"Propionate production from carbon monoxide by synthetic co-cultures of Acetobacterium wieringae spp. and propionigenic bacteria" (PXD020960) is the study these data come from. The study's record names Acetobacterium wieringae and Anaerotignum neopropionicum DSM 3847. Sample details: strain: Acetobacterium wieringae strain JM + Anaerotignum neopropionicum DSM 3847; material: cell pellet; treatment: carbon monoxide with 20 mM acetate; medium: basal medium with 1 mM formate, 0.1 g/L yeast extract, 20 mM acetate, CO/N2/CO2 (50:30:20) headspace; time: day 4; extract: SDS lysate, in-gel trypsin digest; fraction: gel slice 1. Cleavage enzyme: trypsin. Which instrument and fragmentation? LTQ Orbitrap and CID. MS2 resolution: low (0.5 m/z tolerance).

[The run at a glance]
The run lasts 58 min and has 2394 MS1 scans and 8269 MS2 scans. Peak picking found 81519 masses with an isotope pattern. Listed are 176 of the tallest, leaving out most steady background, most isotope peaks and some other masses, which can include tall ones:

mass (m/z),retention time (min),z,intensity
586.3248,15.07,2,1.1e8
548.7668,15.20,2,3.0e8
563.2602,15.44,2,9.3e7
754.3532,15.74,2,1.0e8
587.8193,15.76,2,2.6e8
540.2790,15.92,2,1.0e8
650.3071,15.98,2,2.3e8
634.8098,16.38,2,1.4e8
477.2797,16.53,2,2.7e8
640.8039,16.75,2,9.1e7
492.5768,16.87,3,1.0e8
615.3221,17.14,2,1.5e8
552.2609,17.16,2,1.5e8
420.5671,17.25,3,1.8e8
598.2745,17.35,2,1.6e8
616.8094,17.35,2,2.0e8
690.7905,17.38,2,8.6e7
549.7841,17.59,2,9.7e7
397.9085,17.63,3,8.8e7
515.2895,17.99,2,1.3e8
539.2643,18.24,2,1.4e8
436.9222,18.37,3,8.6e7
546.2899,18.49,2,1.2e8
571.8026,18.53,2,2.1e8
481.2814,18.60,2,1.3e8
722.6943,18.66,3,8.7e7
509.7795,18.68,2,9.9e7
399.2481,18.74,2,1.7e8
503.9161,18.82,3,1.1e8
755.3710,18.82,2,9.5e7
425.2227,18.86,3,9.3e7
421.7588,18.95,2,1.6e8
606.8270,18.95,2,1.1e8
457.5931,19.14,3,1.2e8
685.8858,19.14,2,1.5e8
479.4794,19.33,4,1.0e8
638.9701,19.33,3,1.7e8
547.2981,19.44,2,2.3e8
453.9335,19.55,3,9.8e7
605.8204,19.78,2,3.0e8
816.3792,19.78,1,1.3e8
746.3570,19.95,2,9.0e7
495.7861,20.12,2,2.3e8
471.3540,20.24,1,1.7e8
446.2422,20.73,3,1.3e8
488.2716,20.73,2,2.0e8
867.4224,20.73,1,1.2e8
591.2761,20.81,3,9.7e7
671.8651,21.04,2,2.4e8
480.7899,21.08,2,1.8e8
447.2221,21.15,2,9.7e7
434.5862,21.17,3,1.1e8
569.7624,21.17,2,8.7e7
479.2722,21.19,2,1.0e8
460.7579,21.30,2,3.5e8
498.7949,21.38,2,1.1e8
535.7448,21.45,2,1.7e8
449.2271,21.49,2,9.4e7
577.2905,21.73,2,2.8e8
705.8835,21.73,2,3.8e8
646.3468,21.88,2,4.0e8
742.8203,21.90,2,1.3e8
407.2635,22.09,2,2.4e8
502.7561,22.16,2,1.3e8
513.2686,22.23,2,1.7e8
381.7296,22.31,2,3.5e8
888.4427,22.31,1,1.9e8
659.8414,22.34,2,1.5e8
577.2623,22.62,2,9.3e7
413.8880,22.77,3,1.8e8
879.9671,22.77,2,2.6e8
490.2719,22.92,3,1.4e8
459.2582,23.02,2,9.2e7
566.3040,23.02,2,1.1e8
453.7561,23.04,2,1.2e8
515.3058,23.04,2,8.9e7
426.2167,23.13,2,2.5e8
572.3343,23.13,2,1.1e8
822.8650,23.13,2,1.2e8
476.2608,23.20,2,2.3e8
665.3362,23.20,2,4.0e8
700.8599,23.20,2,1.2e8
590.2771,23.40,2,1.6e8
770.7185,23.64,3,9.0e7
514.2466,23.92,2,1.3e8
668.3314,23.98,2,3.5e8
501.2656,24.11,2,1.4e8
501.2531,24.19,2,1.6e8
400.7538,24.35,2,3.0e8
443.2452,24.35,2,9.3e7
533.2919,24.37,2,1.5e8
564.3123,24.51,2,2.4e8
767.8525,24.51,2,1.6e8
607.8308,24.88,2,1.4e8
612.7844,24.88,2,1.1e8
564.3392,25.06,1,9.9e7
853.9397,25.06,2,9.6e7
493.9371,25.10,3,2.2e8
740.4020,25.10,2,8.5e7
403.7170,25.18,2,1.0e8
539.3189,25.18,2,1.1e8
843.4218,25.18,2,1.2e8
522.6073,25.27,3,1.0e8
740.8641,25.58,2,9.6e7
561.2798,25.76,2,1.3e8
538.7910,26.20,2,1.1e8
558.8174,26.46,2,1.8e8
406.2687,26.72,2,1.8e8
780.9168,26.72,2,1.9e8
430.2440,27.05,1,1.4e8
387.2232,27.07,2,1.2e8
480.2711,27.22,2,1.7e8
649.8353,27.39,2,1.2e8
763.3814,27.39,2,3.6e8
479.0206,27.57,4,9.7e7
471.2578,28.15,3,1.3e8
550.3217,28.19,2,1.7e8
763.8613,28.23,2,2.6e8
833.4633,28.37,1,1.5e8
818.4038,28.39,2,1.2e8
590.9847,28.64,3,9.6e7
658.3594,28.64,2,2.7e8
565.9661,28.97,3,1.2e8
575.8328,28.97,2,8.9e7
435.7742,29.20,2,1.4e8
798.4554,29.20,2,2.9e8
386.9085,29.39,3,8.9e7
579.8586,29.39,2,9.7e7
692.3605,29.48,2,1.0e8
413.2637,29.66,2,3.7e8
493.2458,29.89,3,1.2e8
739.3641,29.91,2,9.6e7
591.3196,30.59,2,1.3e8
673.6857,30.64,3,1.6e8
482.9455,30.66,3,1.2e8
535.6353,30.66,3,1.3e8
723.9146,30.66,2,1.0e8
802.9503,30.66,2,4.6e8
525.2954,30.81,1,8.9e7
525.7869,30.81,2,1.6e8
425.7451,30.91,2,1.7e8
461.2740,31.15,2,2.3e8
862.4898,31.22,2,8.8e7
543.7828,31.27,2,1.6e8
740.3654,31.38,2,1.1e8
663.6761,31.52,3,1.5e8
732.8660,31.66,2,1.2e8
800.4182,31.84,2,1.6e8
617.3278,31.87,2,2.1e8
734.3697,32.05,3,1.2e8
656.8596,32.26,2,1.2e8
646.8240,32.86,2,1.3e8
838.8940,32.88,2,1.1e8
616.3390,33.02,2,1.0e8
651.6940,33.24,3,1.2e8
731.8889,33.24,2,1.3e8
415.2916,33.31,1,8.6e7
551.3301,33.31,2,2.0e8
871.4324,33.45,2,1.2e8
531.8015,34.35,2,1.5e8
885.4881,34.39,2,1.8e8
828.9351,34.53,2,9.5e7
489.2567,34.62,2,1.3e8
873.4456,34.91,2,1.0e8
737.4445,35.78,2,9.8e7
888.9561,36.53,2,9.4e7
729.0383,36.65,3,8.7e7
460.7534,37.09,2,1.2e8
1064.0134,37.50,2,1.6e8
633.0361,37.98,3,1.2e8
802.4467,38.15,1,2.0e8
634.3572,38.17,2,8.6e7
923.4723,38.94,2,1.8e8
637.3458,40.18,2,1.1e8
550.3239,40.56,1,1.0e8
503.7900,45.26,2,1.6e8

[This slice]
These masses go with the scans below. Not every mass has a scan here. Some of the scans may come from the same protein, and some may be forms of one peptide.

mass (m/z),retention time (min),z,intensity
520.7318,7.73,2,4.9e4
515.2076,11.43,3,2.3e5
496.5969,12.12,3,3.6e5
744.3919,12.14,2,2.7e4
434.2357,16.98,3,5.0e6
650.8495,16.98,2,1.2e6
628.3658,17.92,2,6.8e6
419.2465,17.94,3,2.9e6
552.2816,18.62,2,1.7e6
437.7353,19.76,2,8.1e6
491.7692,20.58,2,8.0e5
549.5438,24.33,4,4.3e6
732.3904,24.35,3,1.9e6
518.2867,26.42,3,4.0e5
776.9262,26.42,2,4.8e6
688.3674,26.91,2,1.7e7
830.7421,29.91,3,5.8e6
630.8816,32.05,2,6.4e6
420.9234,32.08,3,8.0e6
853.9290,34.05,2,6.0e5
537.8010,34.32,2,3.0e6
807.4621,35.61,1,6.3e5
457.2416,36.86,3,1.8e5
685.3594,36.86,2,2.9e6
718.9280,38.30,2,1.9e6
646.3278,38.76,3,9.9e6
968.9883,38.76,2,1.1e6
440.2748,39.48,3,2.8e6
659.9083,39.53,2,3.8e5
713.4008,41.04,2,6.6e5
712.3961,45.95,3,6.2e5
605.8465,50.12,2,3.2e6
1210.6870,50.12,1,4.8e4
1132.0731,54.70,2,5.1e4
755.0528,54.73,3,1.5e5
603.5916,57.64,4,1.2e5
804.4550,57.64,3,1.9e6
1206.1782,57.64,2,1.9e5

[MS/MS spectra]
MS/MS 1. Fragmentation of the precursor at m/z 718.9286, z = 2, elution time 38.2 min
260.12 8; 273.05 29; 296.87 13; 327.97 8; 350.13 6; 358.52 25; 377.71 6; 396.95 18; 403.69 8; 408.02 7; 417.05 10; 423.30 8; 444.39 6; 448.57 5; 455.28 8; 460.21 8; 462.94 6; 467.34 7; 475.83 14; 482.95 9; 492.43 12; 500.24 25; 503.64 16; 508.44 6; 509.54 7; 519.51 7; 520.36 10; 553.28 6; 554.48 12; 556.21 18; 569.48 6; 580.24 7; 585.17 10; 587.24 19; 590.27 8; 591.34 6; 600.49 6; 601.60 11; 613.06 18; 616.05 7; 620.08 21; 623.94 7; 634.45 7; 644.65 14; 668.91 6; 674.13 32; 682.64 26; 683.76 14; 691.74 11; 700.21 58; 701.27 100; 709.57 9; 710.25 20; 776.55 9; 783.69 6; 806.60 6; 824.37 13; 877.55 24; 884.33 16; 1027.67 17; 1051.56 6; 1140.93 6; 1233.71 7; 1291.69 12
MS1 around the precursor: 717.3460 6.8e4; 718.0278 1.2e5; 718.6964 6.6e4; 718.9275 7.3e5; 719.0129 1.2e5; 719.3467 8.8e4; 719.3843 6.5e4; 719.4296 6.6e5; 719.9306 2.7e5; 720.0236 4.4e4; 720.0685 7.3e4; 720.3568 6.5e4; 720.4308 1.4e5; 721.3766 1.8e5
Proposed peptide: QGSILLLVGPPGTGK [very weak]
Peak annotations: 556.21: y(6), 613.06: y(7) +G, 1051.56: y(11), 273.05: b(3) +QGS, 824.37: b(8), 1291.69: y(14)-NH3, 806.60: b(8)-H2O

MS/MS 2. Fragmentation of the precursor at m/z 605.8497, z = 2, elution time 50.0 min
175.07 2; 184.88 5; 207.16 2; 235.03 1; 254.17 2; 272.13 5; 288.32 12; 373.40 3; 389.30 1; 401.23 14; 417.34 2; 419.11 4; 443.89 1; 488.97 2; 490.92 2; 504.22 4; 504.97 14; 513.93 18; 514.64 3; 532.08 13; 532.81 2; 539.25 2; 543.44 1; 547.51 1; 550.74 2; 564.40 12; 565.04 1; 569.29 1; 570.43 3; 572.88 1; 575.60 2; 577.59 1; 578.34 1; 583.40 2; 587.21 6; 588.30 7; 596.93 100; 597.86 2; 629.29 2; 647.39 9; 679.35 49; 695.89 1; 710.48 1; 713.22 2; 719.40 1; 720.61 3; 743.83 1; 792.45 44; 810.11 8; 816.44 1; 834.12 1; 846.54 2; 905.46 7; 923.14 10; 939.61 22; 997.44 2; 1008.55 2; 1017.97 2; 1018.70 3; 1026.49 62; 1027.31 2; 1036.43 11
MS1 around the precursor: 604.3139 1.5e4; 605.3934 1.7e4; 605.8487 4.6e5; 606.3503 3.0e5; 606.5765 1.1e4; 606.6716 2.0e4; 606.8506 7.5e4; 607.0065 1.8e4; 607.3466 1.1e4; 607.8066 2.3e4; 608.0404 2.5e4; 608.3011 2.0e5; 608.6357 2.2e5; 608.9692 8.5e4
Proposed peptide: ALSFIDYIIR [very strong]
Peak annotations: 175.07: y(1) +R, 288.32: y(2) +I, 564.40: y(4) +YI, 679.35: y(5) +D, 792.45: y(6) +I, 939.61: y(7) +F, 1026.49: y(8) +S, 513.93: y(8)^2+, 570.43: y(9)^2+ +L, 184.88: b(2) +AL, 272.13: b(3) +S, 419.11: b(4) +F, 532.08: b(5) +I, 647.39: b(6) +D, 810.11: b(7) +Y, 923.14: b(8) +I, 1036.43: b(9) +I, 504.97: y(8)-H2O^2+, 905.46: b(8)-H2O, 1018.70: b(9)-H2O, 504.22: a(5), 401.23: y(3) or b(4)-H2O, 596.93: precursor-H2O^2+, 1027.31: y(8) isotope

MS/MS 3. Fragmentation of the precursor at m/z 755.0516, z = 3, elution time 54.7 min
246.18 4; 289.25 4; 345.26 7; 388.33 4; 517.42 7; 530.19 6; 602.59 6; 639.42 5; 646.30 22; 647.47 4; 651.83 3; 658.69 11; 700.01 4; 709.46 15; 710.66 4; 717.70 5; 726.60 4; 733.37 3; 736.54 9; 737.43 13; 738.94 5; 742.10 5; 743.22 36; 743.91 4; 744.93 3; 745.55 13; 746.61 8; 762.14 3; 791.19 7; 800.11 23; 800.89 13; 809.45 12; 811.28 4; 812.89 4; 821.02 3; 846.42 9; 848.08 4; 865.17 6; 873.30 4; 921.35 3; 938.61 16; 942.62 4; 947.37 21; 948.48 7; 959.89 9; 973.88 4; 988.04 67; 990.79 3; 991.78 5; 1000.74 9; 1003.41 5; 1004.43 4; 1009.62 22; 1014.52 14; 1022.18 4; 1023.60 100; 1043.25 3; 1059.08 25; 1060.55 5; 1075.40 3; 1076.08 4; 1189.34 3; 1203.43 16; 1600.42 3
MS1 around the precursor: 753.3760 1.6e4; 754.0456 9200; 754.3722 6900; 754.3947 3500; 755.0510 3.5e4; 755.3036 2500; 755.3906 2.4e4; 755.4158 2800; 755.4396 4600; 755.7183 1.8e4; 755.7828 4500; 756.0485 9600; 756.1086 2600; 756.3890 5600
Proposed peptide: NMVNATMAGLAELTTVEEVAAK [very strong]
Peak annotations: 289.25: y(3) +AAK, 388.33: y(4) +V, 517.42: y(5) +E, 646.30: y(6) +E, 745.55: y(7) +V, 846.42: y(8) +T, 947.37: y(9) +T, 1060.55: y(10) +L, 959.89: y(19)^2+, 1009.62: y(20)^2+ +V, 246.18: b(2) +NM, 345.26: b(3) +V, 530.19: b(5) +NA, 762.14: b(7) +TM, 1003.41: b(10) +AGL, 1203.43: b(12) +AE, 658.69: b(13)^2+ +L, 709.46: b(14)^2+ +T, 809.45: b(16)^2+ +TV, 938.61: b(18)^2+ +EE, 988.04: b(19)^2+ +V, 1023.60: b(20)^2+ +A, 1059.08: b(21)^2+ +A, 1000.74: y(20)-H2O^2+, 873.30: b(9)-NH3, 1014.52: b(20)-H2O^2+, 647.47: y(6) isotope, 746.61: y(7) isotope, 948.48: y(9) isotope, 1004.43: b(10) isotope

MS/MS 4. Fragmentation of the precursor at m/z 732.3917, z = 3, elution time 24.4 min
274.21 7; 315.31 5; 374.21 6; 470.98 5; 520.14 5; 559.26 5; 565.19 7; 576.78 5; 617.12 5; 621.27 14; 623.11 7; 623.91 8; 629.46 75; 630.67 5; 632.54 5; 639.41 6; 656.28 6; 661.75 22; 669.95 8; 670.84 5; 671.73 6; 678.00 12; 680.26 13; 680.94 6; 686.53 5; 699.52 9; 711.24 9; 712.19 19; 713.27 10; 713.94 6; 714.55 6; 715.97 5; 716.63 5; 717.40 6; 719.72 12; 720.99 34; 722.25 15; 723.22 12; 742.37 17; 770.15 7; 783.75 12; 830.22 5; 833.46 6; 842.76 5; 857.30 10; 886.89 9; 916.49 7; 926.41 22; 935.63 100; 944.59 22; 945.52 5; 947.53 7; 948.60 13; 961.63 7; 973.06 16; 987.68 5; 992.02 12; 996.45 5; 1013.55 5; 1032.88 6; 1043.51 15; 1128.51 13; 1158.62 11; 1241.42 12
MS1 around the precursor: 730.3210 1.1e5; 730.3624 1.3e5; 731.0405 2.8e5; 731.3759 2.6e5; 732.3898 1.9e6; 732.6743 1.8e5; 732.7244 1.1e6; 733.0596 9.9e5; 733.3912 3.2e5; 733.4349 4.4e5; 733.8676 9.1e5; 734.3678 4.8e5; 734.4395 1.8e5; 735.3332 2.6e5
Proposed peptide: VLLPKDNEKDVSDIPEEVR [very strong]
Peak annotations: 274.21: y(2) +VR, 629.46: y(5) +PEE, 315.31: y(5)^2+, 742.37: y(6) +I, 857.30: y(7) +D, 944.59: y(8) +S, 1043.51: y(9) +V, 1158.62: y(10) +D, 886.89: y(15)^2+, 935.63: y(16)^2+ +P, 992.02: y(17)^2+ +L, 576.78: b(10)^2+, 669.95: b(12)^2+ +VS, 783.75: b(14)^2+ +DI, 961.63: b(17)^2+ +PEE, 661.75: y(17)^3+ or b(12)-NH3^2+, 699.52: y(12)-H2O^2+ or y(18)^3+, 926.41: y(8)-H2O or y(16)-H2O^2+, 945.52: y(8) isotope

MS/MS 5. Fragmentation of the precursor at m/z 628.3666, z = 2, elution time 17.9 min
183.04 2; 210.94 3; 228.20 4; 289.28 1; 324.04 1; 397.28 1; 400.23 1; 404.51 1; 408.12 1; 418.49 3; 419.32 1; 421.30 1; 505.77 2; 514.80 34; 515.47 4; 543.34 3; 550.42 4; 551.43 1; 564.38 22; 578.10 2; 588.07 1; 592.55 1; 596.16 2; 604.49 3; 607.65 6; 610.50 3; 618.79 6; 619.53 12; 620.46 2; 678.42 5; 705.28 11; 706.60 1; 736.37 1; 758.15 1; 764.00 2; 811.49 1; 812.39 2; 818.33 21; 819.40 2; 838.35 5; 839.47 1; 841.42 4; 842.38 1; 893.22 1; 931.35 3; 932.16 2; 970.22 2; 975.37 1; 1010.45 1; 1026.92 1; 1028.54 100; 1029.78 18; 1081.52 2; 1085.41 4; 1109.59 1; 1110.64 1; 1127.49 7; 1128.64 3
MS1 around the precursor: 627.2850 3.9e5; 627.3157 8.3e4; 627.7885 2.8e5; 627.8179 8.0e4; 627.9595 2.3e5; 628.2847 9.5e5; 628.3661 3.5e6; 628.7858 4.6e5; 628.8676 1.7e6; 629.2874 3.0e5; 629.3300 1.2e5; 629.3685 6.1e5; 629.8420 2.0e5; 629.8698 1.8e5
Proposed peptide: KVPIITADEAAK [very strong]
Peak annotations: 705.28: y(7), 818.33: y(8) +I, 931.35: y(9) +I, 1028.54: y(10) +P, 514.80: y(10)^2+, 1127.49: y(11) +V, 564.38: y(11)^2+, 228.20: b(2) +KV, 838.35: b(8), 210.94: b(2)-NH3, 619.53: precursor-H2O^2+, 819.40: y(8) isotope, 839.47: b(8) isotope, 932.16: y(9) isotope, 1128.64: y(11) isotope

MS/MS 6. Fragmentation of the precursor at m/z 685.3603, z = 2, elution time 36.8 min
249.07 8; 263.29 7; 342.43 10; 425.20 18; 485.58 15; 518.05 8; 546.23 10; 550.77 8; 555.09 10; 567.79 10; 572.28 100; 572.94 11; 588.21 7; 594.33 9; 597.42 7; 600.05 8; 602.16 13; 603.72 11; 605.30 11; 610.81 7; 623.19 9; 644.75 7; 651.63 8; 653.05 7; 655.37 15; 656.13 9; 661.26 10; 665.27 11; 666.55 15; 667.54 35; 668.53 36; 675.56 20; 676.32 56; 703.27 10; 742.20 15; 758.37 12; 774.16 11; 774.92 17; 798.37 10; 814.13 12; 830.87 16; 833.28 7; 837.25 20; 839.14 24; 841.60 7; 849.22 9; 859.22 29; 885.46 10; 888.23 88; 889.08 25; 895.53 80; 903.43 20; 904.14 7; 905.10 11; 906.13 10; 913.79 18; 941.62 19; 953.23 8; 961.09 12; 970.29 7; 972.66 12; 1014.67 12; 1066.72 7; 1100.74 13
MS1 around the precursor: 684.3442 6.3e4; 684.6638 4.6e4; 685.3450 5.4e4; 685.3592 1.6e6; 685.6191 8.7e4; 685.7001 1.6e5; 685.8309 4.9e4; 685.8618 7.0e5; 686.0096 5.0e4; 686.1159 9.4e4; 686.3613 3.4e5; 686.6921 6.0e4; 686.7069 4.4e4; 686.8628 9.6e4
Proposed peptide: GLVQLTADSFYR [very strong]
Peak annotations: 572.28: y(4), 758.37: y(6) +AD, 859.22: y(7) +T, 972.66: y(8) +L, 1100.74: y(9) +Q, 550.77: y(9)^2+, 798.37: b(8), 885.46: b(9) +S, 841.60: y(7)-H2O, 594.33: b(6)-H2O, 665.27: b(7)-H2O, 1014.67: b(10)-H2O, 676.32: precursor-H2O^2+

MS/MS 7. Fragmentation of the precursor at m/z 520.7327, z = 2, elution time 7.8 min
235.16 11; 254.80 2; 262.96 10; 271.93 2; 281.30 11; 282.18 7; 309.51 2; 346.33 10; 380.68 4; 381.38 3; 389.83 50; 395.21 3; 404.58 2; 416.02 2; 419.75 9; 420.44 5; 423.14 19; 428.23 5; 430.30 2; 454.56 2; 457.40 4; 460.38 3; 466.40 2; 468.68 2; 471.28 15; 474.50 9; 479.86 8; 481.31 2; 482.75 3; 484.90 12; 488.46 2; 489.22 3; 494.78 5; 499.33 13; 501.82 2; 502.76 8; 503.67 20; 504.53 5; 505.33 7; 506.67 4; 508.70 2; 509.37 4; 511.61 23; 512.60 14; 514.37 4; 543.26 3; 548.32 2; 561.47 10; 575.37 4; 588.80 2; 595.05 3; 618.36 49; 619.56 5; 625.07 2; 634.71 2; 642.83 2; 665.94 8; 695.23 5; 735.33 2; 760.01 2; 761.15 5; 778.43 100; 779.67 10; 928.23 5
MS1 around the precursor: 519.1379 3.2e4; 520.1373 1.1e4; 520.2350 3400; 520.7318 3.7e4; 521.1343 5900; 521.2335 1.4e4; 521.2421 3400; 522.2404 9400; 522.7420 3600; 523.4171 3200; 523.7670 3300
Proposed peptide: VYC(cam)GSQGNR [very strong]
Peak annotations: 346.33: y(3) +GNR, 474.50: y(4) +Q, 561.47: y(5) +S, 281.30: y(5)^2+, 618.36: y(6) +G, 778.43: y(7) +C(cam), 389.83: y(7)^2+, 471.28: y(8)^2+ +Y, 262.96: b(2) +VY, 423.14: b(3) +C(cam), 695.23: b(6) +GSQ, 543.26: y(5)-H2O, 735.33: b(7)-NH3, 235.16: a(2), 395.21: a(3), 511.61: precursor-H2O^2+, 619.56: y(6) isotope

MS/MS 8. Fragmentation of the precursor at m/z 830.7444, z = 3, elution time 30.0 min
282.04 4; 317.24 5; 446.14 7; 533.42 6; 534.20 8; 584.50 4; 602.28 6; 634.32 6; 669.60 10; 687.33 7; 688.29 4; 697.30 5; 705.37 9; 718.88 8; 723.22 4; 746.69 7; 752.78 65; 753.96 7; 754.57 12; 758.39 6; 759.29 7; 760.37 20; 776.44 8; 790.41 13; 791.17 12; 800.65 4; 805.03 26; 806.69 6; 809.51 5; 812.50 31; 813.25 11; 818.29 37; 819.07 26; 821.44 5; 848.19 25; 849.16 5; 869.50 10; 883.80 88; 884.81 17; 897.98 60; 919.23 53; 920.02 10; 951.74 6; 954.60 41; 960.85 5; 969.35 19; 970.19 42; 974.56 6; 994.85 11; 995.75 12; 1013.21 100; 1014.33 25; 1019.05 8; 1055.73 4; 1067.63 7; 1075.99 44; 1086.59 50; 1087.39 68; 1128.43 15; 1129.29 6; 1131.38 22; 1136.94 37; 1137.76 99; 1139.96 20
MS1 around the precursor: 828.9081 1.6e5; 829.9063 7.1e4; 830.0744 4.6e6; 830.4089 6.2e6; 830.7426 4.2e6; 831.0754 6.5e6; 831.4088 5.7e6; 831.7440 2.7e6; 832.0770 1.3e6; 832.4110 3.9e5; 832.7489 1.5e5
Proposed peptide: none found

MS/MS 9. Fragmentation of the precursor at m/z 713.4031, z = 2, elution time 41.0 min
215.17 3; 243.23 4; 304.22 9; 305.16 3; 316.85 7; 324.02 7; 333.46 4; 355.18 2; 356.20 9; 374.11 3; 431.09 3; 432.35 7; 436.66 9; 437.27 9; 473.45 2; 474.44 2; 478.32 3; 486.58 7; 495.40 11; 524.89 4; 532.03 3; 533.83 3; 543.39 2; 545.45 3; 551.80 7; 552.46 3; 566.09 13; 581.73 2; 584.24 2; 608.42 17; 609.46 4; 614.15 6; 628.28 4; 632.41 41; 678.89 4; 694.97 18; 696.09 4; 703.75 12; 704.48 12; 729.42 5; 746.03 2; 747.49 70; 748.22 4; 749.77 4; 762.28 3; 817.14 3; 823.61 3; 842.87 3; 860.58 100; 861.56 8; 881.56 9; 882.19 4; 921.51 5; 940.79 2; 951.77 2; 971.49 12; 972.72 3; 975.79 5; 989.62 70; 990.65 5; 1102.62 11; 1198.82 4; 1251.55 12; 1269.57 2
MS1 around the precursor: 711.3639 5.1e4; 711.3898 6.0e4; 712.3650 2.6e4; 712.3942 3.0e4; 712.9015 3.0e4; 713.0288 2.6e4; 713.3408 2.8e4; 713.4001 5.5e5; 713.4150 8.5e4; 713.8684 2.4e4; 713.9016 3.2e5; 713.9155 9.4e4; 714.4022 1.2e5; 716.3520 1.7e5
Proposed peptide: (pyro)-QVLLEIDSLKER [very strong]
Peak annotations: 304.22: y(2) +ER, 432.35: y(3) +K, 545.45: y(4) +L, 632.41: y(5) +S, 747.49: y(6) +D, 860.58: y(7) +I, 989.62: y(8) +E, 495.40: y(8)^2+, 1102.62: y(9) +L, 608.42: y(10)^2+ +L, 437.27: b(4), 881.56: b(8), 729.42: y(6)-H2O, 971.49: y(8)-H2O, 704.48: precursor-H2O^2+, 861.56: y(7) isotope, 990.65: y(8) isotope

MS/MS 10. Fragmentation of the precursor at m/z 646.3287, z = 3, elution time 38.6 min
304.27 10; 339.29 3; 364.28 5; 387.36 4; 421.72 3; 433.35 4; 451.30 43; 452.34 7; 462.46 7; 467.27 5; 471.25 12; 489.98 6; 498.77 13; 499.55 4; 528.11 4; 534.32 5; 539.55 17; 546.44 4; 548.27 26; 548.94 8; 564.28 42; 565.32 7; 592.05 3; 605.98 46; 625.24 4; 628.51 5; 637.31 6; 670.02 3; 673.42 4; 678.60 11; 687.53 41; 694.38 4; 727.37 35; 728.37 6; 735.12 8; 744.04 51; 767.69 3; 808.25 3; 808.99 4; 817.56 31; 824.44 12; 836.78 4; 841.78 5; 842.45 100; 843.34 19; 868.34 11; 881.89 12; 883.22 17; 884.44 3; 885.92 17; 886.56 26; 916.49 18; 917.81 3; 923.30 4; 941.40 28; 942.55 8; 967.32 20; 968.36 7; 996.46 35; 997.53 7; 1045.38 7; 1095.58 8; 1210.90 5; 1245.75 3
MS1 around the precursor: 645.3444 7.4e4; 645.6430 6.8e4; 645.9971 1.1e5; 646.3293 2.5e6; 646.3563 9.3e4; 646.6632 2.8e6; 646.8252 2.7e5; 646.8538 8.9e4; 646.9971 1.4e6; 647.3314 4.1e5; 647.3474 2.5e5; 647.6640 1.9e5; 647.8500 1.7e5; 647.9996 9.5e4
Proposed peptide: KPIQTADEIVDYLM(ox)ER [very strong]
Peak annotations: 304.27: y(2) +ER, 451.30: y(3) +M(ox), 564.28: y(4) +L, 727.37: y(5) +Y, 364.28: y(5)^2+, 842.45: y(6) +D, 421.72: y(6)^2+, 941.40: y(7) +V, 471.25: y(7)^2+, 339.29: b(3) +KPI, 467.27: b(4) +Q, 883.22: b(8), 996.46: b(9) +I, 498.77: b(9)^2+, 1095.58: b(10) +V, 548.27: b(10)^2+, 605.98: b(11)^2+ +D, 687.53: b(12)^2+ +Y, 744.04: b(13)^2+ +L, 817.56: b(14)^2+ +M(ox), 881.89: b(15)^2+ +E, 824.44: y(6)-H2O, 539.55: b(10)-H2O^2+, 678.60: b(12)-H2O^2+, 452.34: y(3) isotope, 565.32: y(4) isotope, 728.37: y(5) isotope, 843.34: y(6) isotope, 942.55: y(7) isotope, 997.53: b(9) isotope

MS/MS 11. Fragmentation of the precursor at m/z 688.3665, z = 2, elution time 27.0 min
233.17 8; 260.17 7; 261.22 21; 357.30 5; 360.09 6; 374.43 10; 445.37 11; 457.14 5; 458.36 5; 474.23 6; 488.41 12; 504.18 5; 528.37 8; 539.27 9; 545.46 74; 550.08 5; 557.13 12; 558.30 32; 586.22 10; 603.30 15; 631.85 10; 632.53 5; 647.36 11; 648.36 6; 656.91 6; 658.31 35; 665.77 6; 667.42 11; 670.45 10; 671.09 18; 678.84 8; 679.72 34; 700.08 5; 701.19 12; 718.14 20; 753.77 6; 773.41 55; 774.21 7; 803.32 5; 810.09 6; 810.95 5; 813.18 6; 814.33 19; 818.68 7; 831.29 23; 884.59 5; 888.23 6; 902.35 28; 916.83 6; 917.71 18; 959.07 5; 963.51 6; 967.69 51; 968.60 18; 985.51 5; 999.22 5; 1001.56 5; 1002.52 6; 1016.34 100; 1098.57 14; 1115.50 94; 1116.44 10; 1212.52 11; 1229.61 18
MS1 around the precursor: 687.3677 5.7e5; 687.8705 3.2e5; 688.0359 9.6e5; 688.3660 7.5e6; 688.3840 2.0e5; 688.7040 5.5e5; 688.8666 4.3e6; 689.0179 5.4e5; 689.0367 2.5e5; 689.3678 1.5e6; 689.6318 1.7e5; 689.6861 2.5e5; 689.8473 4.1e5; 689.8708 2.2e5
Proposed peptide: IFVNEDIGNNIK [very strong]
Peak annotations: 260.17: y(2) +IK, 374.43: y(3) +N, 488.41: y(4) +N, 545.46: y(5) +G, 658.31: y(6) +I, 773.41: y(7) +D, 902.35: y(8) +E, 1016.34: y(9) +N, 1115.50: y(10) +V, 558.30: y(10)^2+, 631.85: y(11)^2+ +F, 261.22: b(2) +IF, 360.09: b(3) +V, 474.23: b(4) +N, 603.30: b(5) +E, 718.14: b(6) +D, 831.29: b(7) +I, 888.23: b(8) +G, 1002.52: b(9) +N, 1229.61: b(11) +NI, 357.30: y(3)-NH3, 528.37: y(5)-NH3, 457.14: b(4)-NH3, 586.22: b(5)-NH3, 701.19: b(6)-NH3, 814.33: b(7)-NH3, 985.51: b(9)-NH3, 1212.52: b(11)-NH3, 233.17: a(2), 803.32: a(7), 1098.57: b(10)-H2O or y(10)-NH3, 679.72: precursor-H2O^2+, 774.21: y(7) isotope

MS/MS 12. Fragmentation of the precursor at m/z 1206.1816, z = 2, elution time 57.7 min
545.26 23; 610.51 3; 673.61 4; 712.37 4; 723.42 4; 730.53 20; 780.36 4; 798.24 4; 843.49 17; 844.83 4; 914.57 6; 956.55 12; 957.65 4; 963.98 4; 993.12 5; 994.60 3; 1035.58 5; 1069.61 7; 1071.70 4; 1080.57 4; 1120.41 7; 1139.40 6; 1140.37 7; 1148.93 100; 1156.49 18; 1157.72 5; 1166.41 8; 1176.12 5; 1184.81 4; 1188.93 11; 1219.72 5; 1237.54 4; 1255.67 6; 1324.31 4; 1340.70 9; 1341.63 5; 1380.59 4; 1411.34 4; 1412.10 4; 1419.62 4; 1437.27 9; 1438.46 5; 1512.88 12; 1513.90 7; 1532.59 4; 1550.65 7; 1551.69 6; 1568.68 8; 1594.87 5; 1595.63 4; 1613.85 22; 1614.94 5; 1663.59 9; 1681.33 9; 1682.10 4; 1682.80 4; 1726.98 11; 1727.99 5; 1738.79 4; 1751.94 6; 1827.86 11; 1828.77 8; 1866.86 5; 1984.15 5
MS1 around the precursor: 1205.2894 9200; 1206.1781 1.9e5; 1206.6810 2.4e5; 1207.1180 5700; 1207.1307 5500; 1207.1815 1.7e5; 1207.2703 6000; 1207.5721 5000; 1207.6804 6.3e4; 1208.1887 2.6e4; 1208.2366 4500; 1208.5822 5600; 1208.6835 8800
Proposed peptide: DGPSAGVTLTTALASLILGKPVDSK [very strong]
Peak annotations: 545.26: y(5), 730.53: y(7) +GK, 843.49: y(8) +L, 956.55: y(9) +I, 1069.61: y(10) +L, 1340.70: y(13) +LAS, 1512.88: y(15) +TA, 1613.85: y(16) +T, 1726.98: y(17) +L, 1827.86: y(18) +T, 914.57: y(18)^2+, 963.98: y(19)^2+ +V, 1984.15: y(20) +G, 1148.93: y(24)^2+, 1255.67: b(14), 1568.68: b(17) +SLI, 1738.79: b(19) +LG, 1866.86: b(20) +K, 712.37: y(7)-H2O, 780.36: b(9)-H2O, 1166.41: b(13)-H2O, 1237.54: b(14)-H2O, 1156.49: y(11) or a(13), 957.65: y(9) isotope, 1341.63: y(13) isotope, 1513.90: y(15) isotope, 1614.94: y(16) isotope, 1727.99: y(17) isotope, 1828.77: y(18) isotope

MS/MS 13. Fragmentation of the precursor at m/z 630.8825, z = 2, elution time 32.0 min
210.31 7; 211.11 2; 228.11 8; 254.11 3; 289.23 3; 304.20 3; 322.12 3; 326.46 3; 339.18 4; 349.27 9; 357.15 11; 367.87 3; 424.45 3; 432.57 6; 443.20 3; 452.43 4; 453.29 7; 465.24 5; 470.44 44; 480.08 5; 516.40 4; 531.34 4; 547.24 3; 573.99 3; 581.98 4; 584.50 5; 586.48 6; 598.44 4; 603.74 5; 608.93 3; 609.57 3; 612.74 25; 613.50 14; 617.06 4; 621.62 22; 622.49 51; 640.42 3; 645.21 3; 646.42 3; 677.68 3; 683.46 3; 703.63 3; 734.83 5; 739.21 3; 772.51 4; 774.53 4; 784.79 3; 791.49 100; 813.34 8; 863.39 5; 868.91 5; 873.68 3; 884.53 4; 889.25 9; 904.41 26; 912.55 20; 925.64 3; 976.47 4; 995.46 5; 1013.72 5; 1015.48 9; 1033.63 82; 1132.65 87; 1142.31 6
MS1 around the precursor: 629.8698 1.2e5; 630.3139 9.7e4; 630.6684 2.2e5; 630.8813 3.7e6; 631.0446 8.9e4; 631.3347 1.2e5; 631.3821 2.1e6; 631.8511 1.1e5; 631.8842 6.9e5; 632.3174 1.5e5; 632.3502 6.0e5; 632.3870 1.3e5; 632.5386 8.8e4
Proposed peptide: KVELPFVVTTK [very strong]
Peak annotations: 349.27: y(3) +TTK, 547.24: y(5) +VV, 791.49: y(7) +PF, 904.41: y(8) +L, 1033.63: y(9) +E, 1132.65: y(10) +V, 228.11: b(2) +KV, 357.15: b(3) +E, 470.44: b(4) +L, 813.34: b(7) +PFV, 912.55: b(8) +V, 1013.72: b(9) +T, 1015.48: y(9)-H2O, 339.18: b(3)-H2O, 452.43: b(4)-H2O, 453.29: b(4)-NH3, 621.62: precursor-H2O^2+

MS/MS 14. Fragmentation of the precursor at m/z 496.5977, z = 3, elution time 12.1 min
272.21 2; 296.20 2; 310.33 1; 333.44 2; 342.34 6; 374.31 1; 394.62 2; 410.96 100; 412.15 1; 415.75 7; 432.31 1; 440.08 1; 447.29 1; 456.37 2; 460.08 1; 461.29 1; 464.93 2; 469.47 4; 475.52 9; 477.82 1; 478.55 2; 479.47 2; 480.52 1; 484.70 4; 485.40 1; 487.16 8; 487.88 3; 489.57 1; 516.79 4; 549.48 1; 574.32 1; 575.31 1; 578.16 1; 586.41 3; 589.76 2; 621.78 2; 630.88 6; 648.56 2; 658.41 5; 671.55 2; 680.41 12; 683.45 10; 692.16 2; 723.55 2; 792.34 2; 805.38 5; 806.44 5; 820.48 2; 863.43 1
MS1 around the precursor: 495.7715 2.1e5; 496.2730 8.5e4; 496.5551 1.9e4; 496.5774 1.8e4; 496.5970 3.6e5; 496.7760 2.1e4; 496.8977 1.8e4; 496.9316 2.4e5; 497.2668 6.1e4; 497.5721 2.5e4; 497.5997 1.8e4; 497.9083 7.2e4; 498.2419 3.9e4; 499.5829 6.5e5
Proposed peptide: KVLDSDM(ox)PPDVKK [very strong]
Peak annotations: 586.41: y(5), 683.45: y(6) +P, 342.34: y(6)^2+, 415.75: y(7)^2+ +M(ox), 516.79: y(9)^2+ +SD, 630.88: y(11)^2+ +LD, 680.41: y(12)^2+ +V, 658.41: b(6), 805.38: b(7) +M(ox)

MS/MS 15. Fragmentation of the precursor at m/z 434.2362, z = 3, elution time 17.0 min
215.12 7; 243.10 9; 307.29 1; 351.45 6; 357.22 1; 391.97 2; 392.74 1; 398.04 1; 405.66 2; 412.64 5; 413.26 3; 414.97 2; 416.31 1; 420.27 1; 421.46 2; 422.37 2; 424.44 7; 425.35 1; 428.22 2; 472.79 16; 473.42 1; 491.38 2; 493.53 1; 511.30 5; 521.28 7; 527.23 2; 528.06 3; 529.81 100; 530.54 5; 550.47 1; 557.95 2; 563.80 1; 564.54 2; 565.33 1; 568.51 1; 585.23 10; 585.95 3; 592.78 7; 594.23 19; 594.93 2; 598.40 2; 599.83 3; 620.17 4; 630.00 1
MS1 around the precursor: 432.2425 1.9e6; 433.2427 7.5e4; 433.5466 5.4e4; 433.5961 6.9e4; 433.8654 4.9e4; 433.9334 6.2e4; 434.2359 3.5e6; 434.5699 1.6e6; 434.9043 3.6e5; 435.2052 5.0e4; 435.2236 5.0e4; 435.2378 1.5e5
Proposed peptide: LENPKVEALC(cam)K [very strong]
Peak annotations: 491.38: y(4), 620.17: y(5) +E, 424.44: y(7)^2+ +KV, 472.79: y(8)^2+ +P, 529.81: y(9)^2+ +N, 594.23: y(10)^2+ +E, 243.10: b(2) +LE, 405.66: b(7)^2+, 585.23: y(10)-H2O^2+, 215.12: a(2)

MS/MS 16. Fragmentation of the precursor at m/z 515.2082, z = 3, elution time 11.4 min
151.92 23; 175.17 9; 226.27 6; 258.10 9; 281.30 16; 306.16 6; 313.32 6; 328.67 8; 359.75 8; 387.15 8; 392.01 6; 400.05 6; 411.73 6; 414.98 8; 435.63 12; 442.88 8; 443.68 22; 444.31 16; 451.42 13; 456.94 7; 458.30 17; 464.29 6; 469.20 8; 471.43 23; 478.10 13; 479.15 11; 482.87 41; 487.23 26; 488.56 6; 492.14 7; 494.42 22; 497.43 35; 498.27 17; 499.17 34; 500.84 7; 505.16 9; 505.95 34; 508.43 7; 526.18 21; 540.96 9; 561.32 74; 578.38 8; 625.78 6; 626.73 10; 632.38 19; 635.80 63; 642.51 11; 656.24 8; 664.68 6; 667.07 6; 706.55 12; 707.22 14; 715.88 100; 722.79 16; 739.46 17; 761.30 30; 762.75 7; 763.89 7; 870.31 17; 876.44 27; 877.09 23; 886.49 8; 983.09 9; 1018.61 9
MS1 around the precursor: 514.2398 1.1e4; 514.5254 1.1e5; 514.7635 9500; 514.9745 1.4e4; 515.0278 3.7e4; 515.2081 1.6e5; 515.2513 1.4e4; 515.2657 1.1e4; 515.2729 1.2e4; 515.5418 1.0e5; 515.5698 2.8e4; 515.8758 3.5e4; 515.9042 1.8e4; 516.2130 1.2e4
Proposed peptide: IC(cam)DHPC(cam)EAPC(cam)ER [very strong]
Peak annotations: 175.17: y(1) +R, 464.29: y(3) +C(cam)E, 561.32: y(4) +P, 281.30: y(4)^2+, 632.38: y(5) +A, 761.30: y(6) +E, 1018.61: y(8) +PC(cam), 578.38: y(9)^2+ +H, 635.80: y(10)^2+ +D, 715.88: y(11)^2+ +C(cam), 526.18: b(4), 456.94: b(7)^2+ +PC(cam)E, 492.14: b(8)^2+ +A, 540.96: b(9)^2+ +P, 500.84: y(8)-H2O^2+

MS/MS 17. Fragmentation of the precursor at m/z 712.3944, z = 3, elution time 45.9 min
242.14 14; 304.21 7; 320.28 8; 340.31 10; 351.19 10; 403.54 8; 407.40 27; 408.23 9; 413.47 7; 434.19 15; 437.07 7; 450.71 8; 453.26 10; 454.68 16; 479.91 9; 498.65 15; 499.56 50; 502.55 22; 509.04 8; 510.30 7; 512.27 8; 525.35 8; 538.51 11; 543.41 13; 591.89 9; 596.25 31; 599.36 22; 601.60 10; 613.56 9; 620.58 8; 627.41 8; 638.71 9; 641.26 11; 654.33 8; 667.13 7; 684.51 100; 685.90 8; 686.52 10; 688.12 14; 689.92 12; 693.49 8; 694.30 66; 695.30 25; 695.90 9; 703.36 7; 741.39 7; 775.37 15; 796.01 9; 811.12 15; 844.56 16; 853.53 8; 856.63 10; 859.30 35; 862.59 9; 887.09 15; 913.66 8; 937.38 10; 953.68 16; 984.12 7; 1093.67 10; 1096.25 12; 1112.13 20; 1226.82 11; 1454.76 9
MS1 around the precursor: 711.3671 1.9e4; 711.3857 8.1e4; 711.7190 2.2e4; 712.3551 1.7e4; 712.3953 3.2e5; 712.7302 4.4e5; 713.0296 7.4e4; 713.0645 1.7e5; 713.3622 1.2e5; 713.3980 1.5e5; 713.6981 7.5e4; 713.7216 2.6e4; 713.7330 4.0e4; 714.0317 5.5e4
Proposed peptide: no confident match

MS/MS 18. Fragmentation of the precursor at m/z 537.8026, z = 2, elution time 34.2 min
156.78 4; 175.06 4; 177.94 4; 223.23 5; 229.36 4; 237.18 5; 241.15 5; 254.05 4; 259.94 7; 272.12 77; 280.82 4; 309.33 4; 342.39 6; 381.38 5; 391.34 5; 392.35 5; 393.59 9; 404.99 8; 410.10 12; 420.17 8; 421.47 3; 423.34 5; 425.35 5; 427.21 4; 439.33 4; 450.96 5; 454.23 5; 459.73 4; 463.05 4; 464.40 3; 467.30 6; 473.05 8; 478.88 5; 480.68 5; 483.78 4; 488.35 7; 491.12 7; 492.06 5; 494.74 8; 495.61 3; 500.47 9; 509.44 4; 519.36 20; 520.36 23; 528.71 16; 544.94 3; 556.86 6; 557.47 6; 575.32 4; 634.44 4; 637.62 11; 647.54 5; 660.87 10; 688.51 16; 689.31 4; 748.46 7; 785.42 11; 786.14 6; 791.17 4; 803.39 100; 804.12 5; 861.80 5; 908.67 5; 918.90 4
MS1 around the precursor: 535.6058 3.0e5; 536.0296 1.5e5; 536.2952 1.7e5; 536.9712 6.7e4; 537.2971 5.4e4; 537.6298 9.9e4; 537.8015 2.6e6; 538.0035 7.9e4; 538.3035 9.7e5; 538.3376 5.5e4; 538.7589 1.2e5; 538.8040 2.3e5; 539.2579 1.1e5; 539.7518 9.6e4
Proposed peptide: VGLGTFIDPR [very strong]
Peak annotations: 175.06: y(1) +R, 272.12: y(2) +P, 500.47: y(4) +ID, 647.54: y(5) +F, 748.46: y(6) +T, 575.32: b(6), 688.51: b(7) +I, 803.39: b(8) +D, 309.33: b(4)-H2O, 410.10: b(5)-H2O, 557.47: b(6)-H2O, 785.42: b(8)-H2O, 528.71: precursor-H2O^2+, 689.31: b(7) isotope

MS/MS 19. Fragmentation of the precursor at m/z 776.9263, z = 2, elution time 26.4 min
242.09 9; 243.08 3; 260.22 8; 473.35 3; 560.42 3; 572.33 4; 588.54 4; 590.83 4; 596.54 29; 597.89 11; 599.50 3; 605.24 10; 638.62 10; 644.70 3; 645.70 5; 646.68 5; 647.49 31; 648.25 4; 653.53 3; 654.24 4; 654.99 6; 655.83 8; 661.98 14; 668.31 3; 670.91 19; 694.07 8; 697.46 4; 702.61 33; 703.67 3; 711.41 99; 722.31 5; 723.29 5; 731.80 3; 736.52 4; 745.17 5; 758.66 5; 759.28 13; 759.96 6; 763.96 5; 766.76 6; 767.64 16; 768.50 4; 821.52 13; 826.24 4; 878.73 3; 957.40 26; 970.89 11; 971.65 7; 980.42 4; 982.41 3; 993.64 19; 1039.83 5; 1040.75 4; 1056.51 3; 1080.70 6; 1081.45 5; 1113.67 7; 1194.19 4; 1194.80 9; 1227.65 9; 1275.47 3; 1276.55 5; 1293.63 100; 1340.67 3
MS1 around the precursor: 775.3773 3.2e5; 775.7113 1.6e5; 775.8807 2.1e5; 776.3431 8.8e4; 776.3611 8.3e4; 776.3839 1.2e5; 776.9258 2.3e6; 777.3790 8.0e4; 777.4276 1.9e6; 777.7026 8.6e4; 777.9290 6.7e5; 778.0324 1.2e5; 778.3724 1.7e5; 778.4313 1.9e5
Proposed peptide: LVLNRPQGDSNVQL [very strong]
Peak annotations: 260.22: y(2) +QL, 473.35: y(4) +NV, 560.42: y(5) +S, 957.40: y(9), 1113.67: y(10) +R, 1227.65: y(11) +N, 1340.67: y(12) +L, 670.91: y(12)^2+, 596.54: b(5), 821.52: b(7) +PQ, 878.73: b(8) +G, 993.64: b(9) +D, 1080.70: b(10) +S, 1194.80: b(11) +N, 597.89: b(11)^2+, 1293.63: b(12) +V, 647.49: b(12)^2+, 242.09: y(2)-H2O, 661.98: y(12)-H2O^2+, 702.61: b(13)-H2O^2+, 711.41: b(13)^2+ or y(13)-H2O^2+

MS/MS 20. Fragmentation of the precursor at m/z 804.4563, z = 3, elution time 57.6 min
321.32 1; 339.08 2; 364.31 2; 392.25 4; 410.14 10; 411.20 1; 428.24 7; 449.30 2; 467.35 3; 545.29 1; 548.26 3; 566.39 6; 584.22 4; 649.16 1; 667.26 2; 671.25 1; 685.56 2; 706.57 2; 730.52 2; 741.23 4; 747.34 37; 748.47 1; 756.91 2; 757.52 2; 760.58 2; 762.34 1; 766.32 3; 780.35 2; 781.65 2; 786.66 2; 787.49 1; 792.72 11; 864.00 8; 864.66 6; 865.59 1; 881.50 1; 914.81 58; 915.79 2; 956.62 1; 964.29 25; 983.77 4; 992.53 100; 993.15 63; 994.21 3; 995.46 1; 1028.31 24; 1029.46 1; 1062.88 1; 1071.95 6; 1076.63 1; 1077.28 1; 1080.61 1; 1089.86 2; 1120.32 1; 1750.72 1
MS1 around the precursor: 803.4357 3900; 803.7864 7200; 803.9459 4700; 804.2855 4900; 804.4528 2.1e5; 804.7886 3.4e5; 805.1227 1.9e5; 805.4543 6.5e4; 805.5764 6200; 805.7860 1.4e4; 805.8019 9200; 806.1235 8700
The same neutral mass as scan 12, in a different charge state and at about the same time. The peaks in common include that scan's y(7), y(18)^2+ and y(19)^2+.
Proposed peptide: DGPSAGVTLTTALASLILGKPVDSK [very strong]
Peak annotations: 730.52: y(7), 756.91: y(15)^2+, 864.00: y(17)^2+ +LT, 914.81: y(18)^2+ +T, 964.29: y(19)^2+ +V, 992.53: y(20)^2+ +G, 1028.31: y(21)^2+ +A, 1071.95: y(22)^2+ +S, 747.34: y(23)^3+ +P, 766.32: y(24)^3+ +G, 428.24: b(5), 983.77: y(20)-H2O^2+, 467.35: b(6)-H2O, 566.39: b(7)-H2O, 667.26: b(8)-H2O, 780.35: b(9)-H2O, 410.14: b(5)-H2O or y(12)^3+

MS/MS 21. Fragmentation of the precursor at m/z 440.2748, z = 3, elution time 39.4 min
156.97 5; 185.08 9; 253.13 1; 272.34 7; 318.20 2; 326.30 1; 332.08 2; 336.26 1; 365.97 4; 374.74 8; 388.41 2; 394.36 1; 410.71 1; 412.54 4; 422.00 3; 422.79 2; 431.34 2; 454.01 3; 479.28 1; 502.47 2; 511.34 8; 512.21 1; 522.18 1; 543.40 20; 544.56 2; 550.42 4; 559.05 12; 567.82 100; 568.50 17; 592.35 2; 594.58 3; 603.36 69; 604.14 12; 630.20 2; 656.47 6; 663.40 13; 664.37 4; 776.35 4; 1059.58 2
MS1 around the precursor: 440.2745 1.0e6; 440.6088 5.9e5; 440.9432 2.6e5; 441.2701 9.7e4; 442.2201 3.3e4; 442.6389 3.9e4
Proposed peptide: IAIDHLLPSVLK [very strong]
Peak annotations: 543.40: y(5), 272.34: y(5)^2+, 656.47: y(6) +L, 454.01: y(8)^2+ +HL, 511.34: y(9)^2+ +D, 567.82: y(10)^2+ +I, 603.36: y(11)^2+ +A, 185.08: b(2) +IA, 550.42: b(5) +IDH, 663.40: b(6) +L, 776.35: b(7) +L, 1059.58: b(10) +PSV, 559.05: y(10)-H2O^2+, 594.58: y(11)-H2O^2+, 544.56: y(5) isotope, 664.37: b(6) isotope

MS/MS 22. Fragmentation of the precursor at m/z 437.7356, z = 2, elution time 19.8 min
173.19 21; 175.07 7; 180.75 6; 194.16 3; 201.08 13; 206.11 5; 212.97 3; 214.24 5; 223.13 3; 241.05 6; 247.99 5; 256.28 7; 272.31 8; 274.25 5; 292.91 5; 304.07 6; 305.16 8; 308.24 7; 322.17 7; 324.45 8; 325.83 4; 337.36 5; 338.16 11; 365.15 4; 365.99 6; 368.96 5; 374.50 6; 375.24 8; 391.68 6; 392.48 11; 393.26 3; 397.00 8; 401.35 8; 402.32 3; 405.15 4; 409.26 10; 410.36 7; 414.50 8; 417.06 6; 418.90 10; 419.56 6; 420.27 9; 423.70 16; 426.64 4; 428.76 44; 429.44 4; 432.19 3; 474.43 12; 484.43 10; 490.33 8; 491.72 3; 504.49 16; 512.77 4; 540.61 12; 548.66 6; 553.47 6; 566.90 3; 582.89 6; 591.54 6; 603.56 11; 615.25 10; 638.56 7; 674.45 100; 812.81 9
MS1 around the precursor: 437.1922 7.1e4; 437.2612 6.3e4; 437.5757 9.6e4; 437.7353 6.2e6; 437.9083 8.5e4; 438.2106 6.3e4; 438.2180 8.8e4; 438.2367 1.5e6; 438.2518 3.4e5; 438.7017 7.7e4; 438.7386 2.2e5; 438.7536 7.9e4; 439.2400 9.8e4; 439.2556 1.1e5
Proposed peptide: SIAEALDR [moderate]
Peak annotations: 474.43: y(4), 603.56: y(5) +E, 674.45: y(6) +A, 401.35: b(4), 173.19: a(2), 428.76: precursor-H2O^2+

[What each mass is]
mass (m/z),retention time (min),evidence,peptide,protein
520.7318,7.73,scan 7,VYC(cam)GSQGNR,ydiF
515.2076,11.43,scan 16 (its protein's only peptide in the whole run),IC(cam)DHPC(cam)EAPC(cam)ER,NADPH-Fe(3+) oxidoreductase subunit beta (A0A1F2PFD1) (rests on one peptide)
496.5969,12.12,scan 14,KVLDSDM(ox)PPDVKK,Lon protease (A0A1F2PH50)
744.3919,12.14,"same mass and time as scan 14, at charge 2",KVLDSDM(ox)PPDVKK,Lon protease (A0A1F2PH50)
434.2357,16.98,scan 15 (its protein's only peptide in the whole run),LENPKVEALC(cam)K,Malonyl CoA-acyl carrier protein transacylase (A0ABY6H957) (rests on one peptide)
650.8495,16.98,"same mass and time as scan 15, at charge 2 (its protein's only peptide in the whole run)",LENPKVEALC(cam)K,Malonyl CoA-acyl carrier protein transacylase (A0ABY6H957) (rests on one peptide)
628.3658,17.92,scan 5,KVPIITADEAAK,ydiF
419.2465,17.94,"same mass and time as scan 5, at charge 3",KVPIITADEAAK,ydiF
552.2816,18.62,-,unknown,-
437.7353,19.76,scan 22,SIAEALDR (uncertain),"Lon protease (A0A1F2PH50), if the peptide is right"
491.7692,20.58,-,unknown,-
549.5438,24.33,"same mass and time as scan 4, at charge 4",VLLPKDNEKDVSDIPEEVR,Lon protease (A0A1F2PH50)
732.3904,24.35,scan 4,VLLPKDNEKDVSDIPEEVR,Lon protease (A0A1F2PH50)
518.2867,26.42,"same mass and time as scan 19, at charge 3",LVLNRPQGDSNVQL,Lon protease (A0A1F2PH50)
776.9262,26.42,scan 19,LVLNRPQGDSNVQL,Lon protease (A0A1F2PH50)
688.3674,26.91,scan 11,IFVNEDIGNNIK,Lon protease (A0A1F2PH50)
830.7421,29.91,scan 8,unknown,-
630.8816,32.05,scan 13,KVELPFVVTTK,Lon protease (A0A1F2PH50)
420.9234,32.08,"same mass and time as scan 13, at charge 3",KVELPFVVTTK,Lon protease (A0A1F2PH50)
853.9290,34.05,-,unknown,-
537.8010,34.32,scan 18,VGLGTFIDPR,ydiF
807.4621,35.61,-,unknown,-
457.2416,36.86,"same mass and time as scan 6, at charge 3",GLVQLTADSFYR,Lon protease (A0A1F2PH50)
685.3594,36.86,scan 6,GLVQLTADSFYR,Lon protease (A0A1F2PH50)
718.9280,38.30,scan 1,QGSILLLVGPPGTGK (only a guess),"Lon protease (A0A1F2PH50), if the peptide is right"
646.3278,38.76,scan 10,KPIQTADEIVDYLM(ox)ER,phosphoenolpyruvate--glycerone phosphotransferase (A0A1F2PKU9)
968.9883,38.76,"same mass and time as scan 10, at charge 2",KPIQTADEIVDYLM(ox)ER,phosphoenolpyruvate--glycerone phosphotransferase (A0A1F2PKU9)
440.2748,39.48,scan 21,IAIDHLLPSVLK,Lon protease (A0A1F2PH50)
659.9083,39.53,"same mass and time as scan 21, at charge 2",IAIDHLLPSVLK,Lon protease (A0A1F2PH50)
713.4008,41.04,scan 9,(pyro)-QVLLEIDSLKER,Lon protease (A0A1F2PH50)
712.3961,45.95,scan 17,unknown,-
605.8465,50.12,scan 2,ALSFIDYIIR,Lon protease (A0A1F2PH50)
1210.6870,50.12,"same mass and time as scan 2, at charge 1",ALSFIDYIIR,Lon protease (A0A1F2PH50)
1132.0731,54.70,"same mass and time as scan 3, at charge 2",NMVNATMAGLAELTTVEEVAAK,rpsE
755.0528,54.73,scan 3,NMVNATMAGLAELTTVEEVAAK,rpsE
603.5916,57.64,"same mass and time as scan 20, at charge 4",DGPSAGVTLTTALASLILGKPVDSK,Lon protease (A0A1F2PH50)
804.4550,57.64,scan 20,DGPSAGVTLTTALASLILGKPVDSK,Lon protease (A0A1F2PH50)
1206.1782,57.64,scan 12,DGPSAGVTLTTALASLILGKPVDSK,Lon protease (A0A1F2PH50)

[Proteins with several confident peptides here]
- Scans 2, 4, 6, 9, 11, 12, 13, 14, 19, 20 and 21: 10 peptides of Lon protease (lon1_1, A0A1F2PH50). These scans cover residues 27-38, 58-69, 179-200, 255-267, 499-510, 561-571, 673-697, 731-749 and 777-790 of its 795 residues. Scans 1 and 22 may belong here too.
- Scans 5, 7 and 18: 3 peptides of Acetate CoA-transferase YdiF (ydiF, A0A136WE04, Anaerotignum neopropionicum). These scans cover residues 3-14, 56-64 and 129-138 of its 524 residues.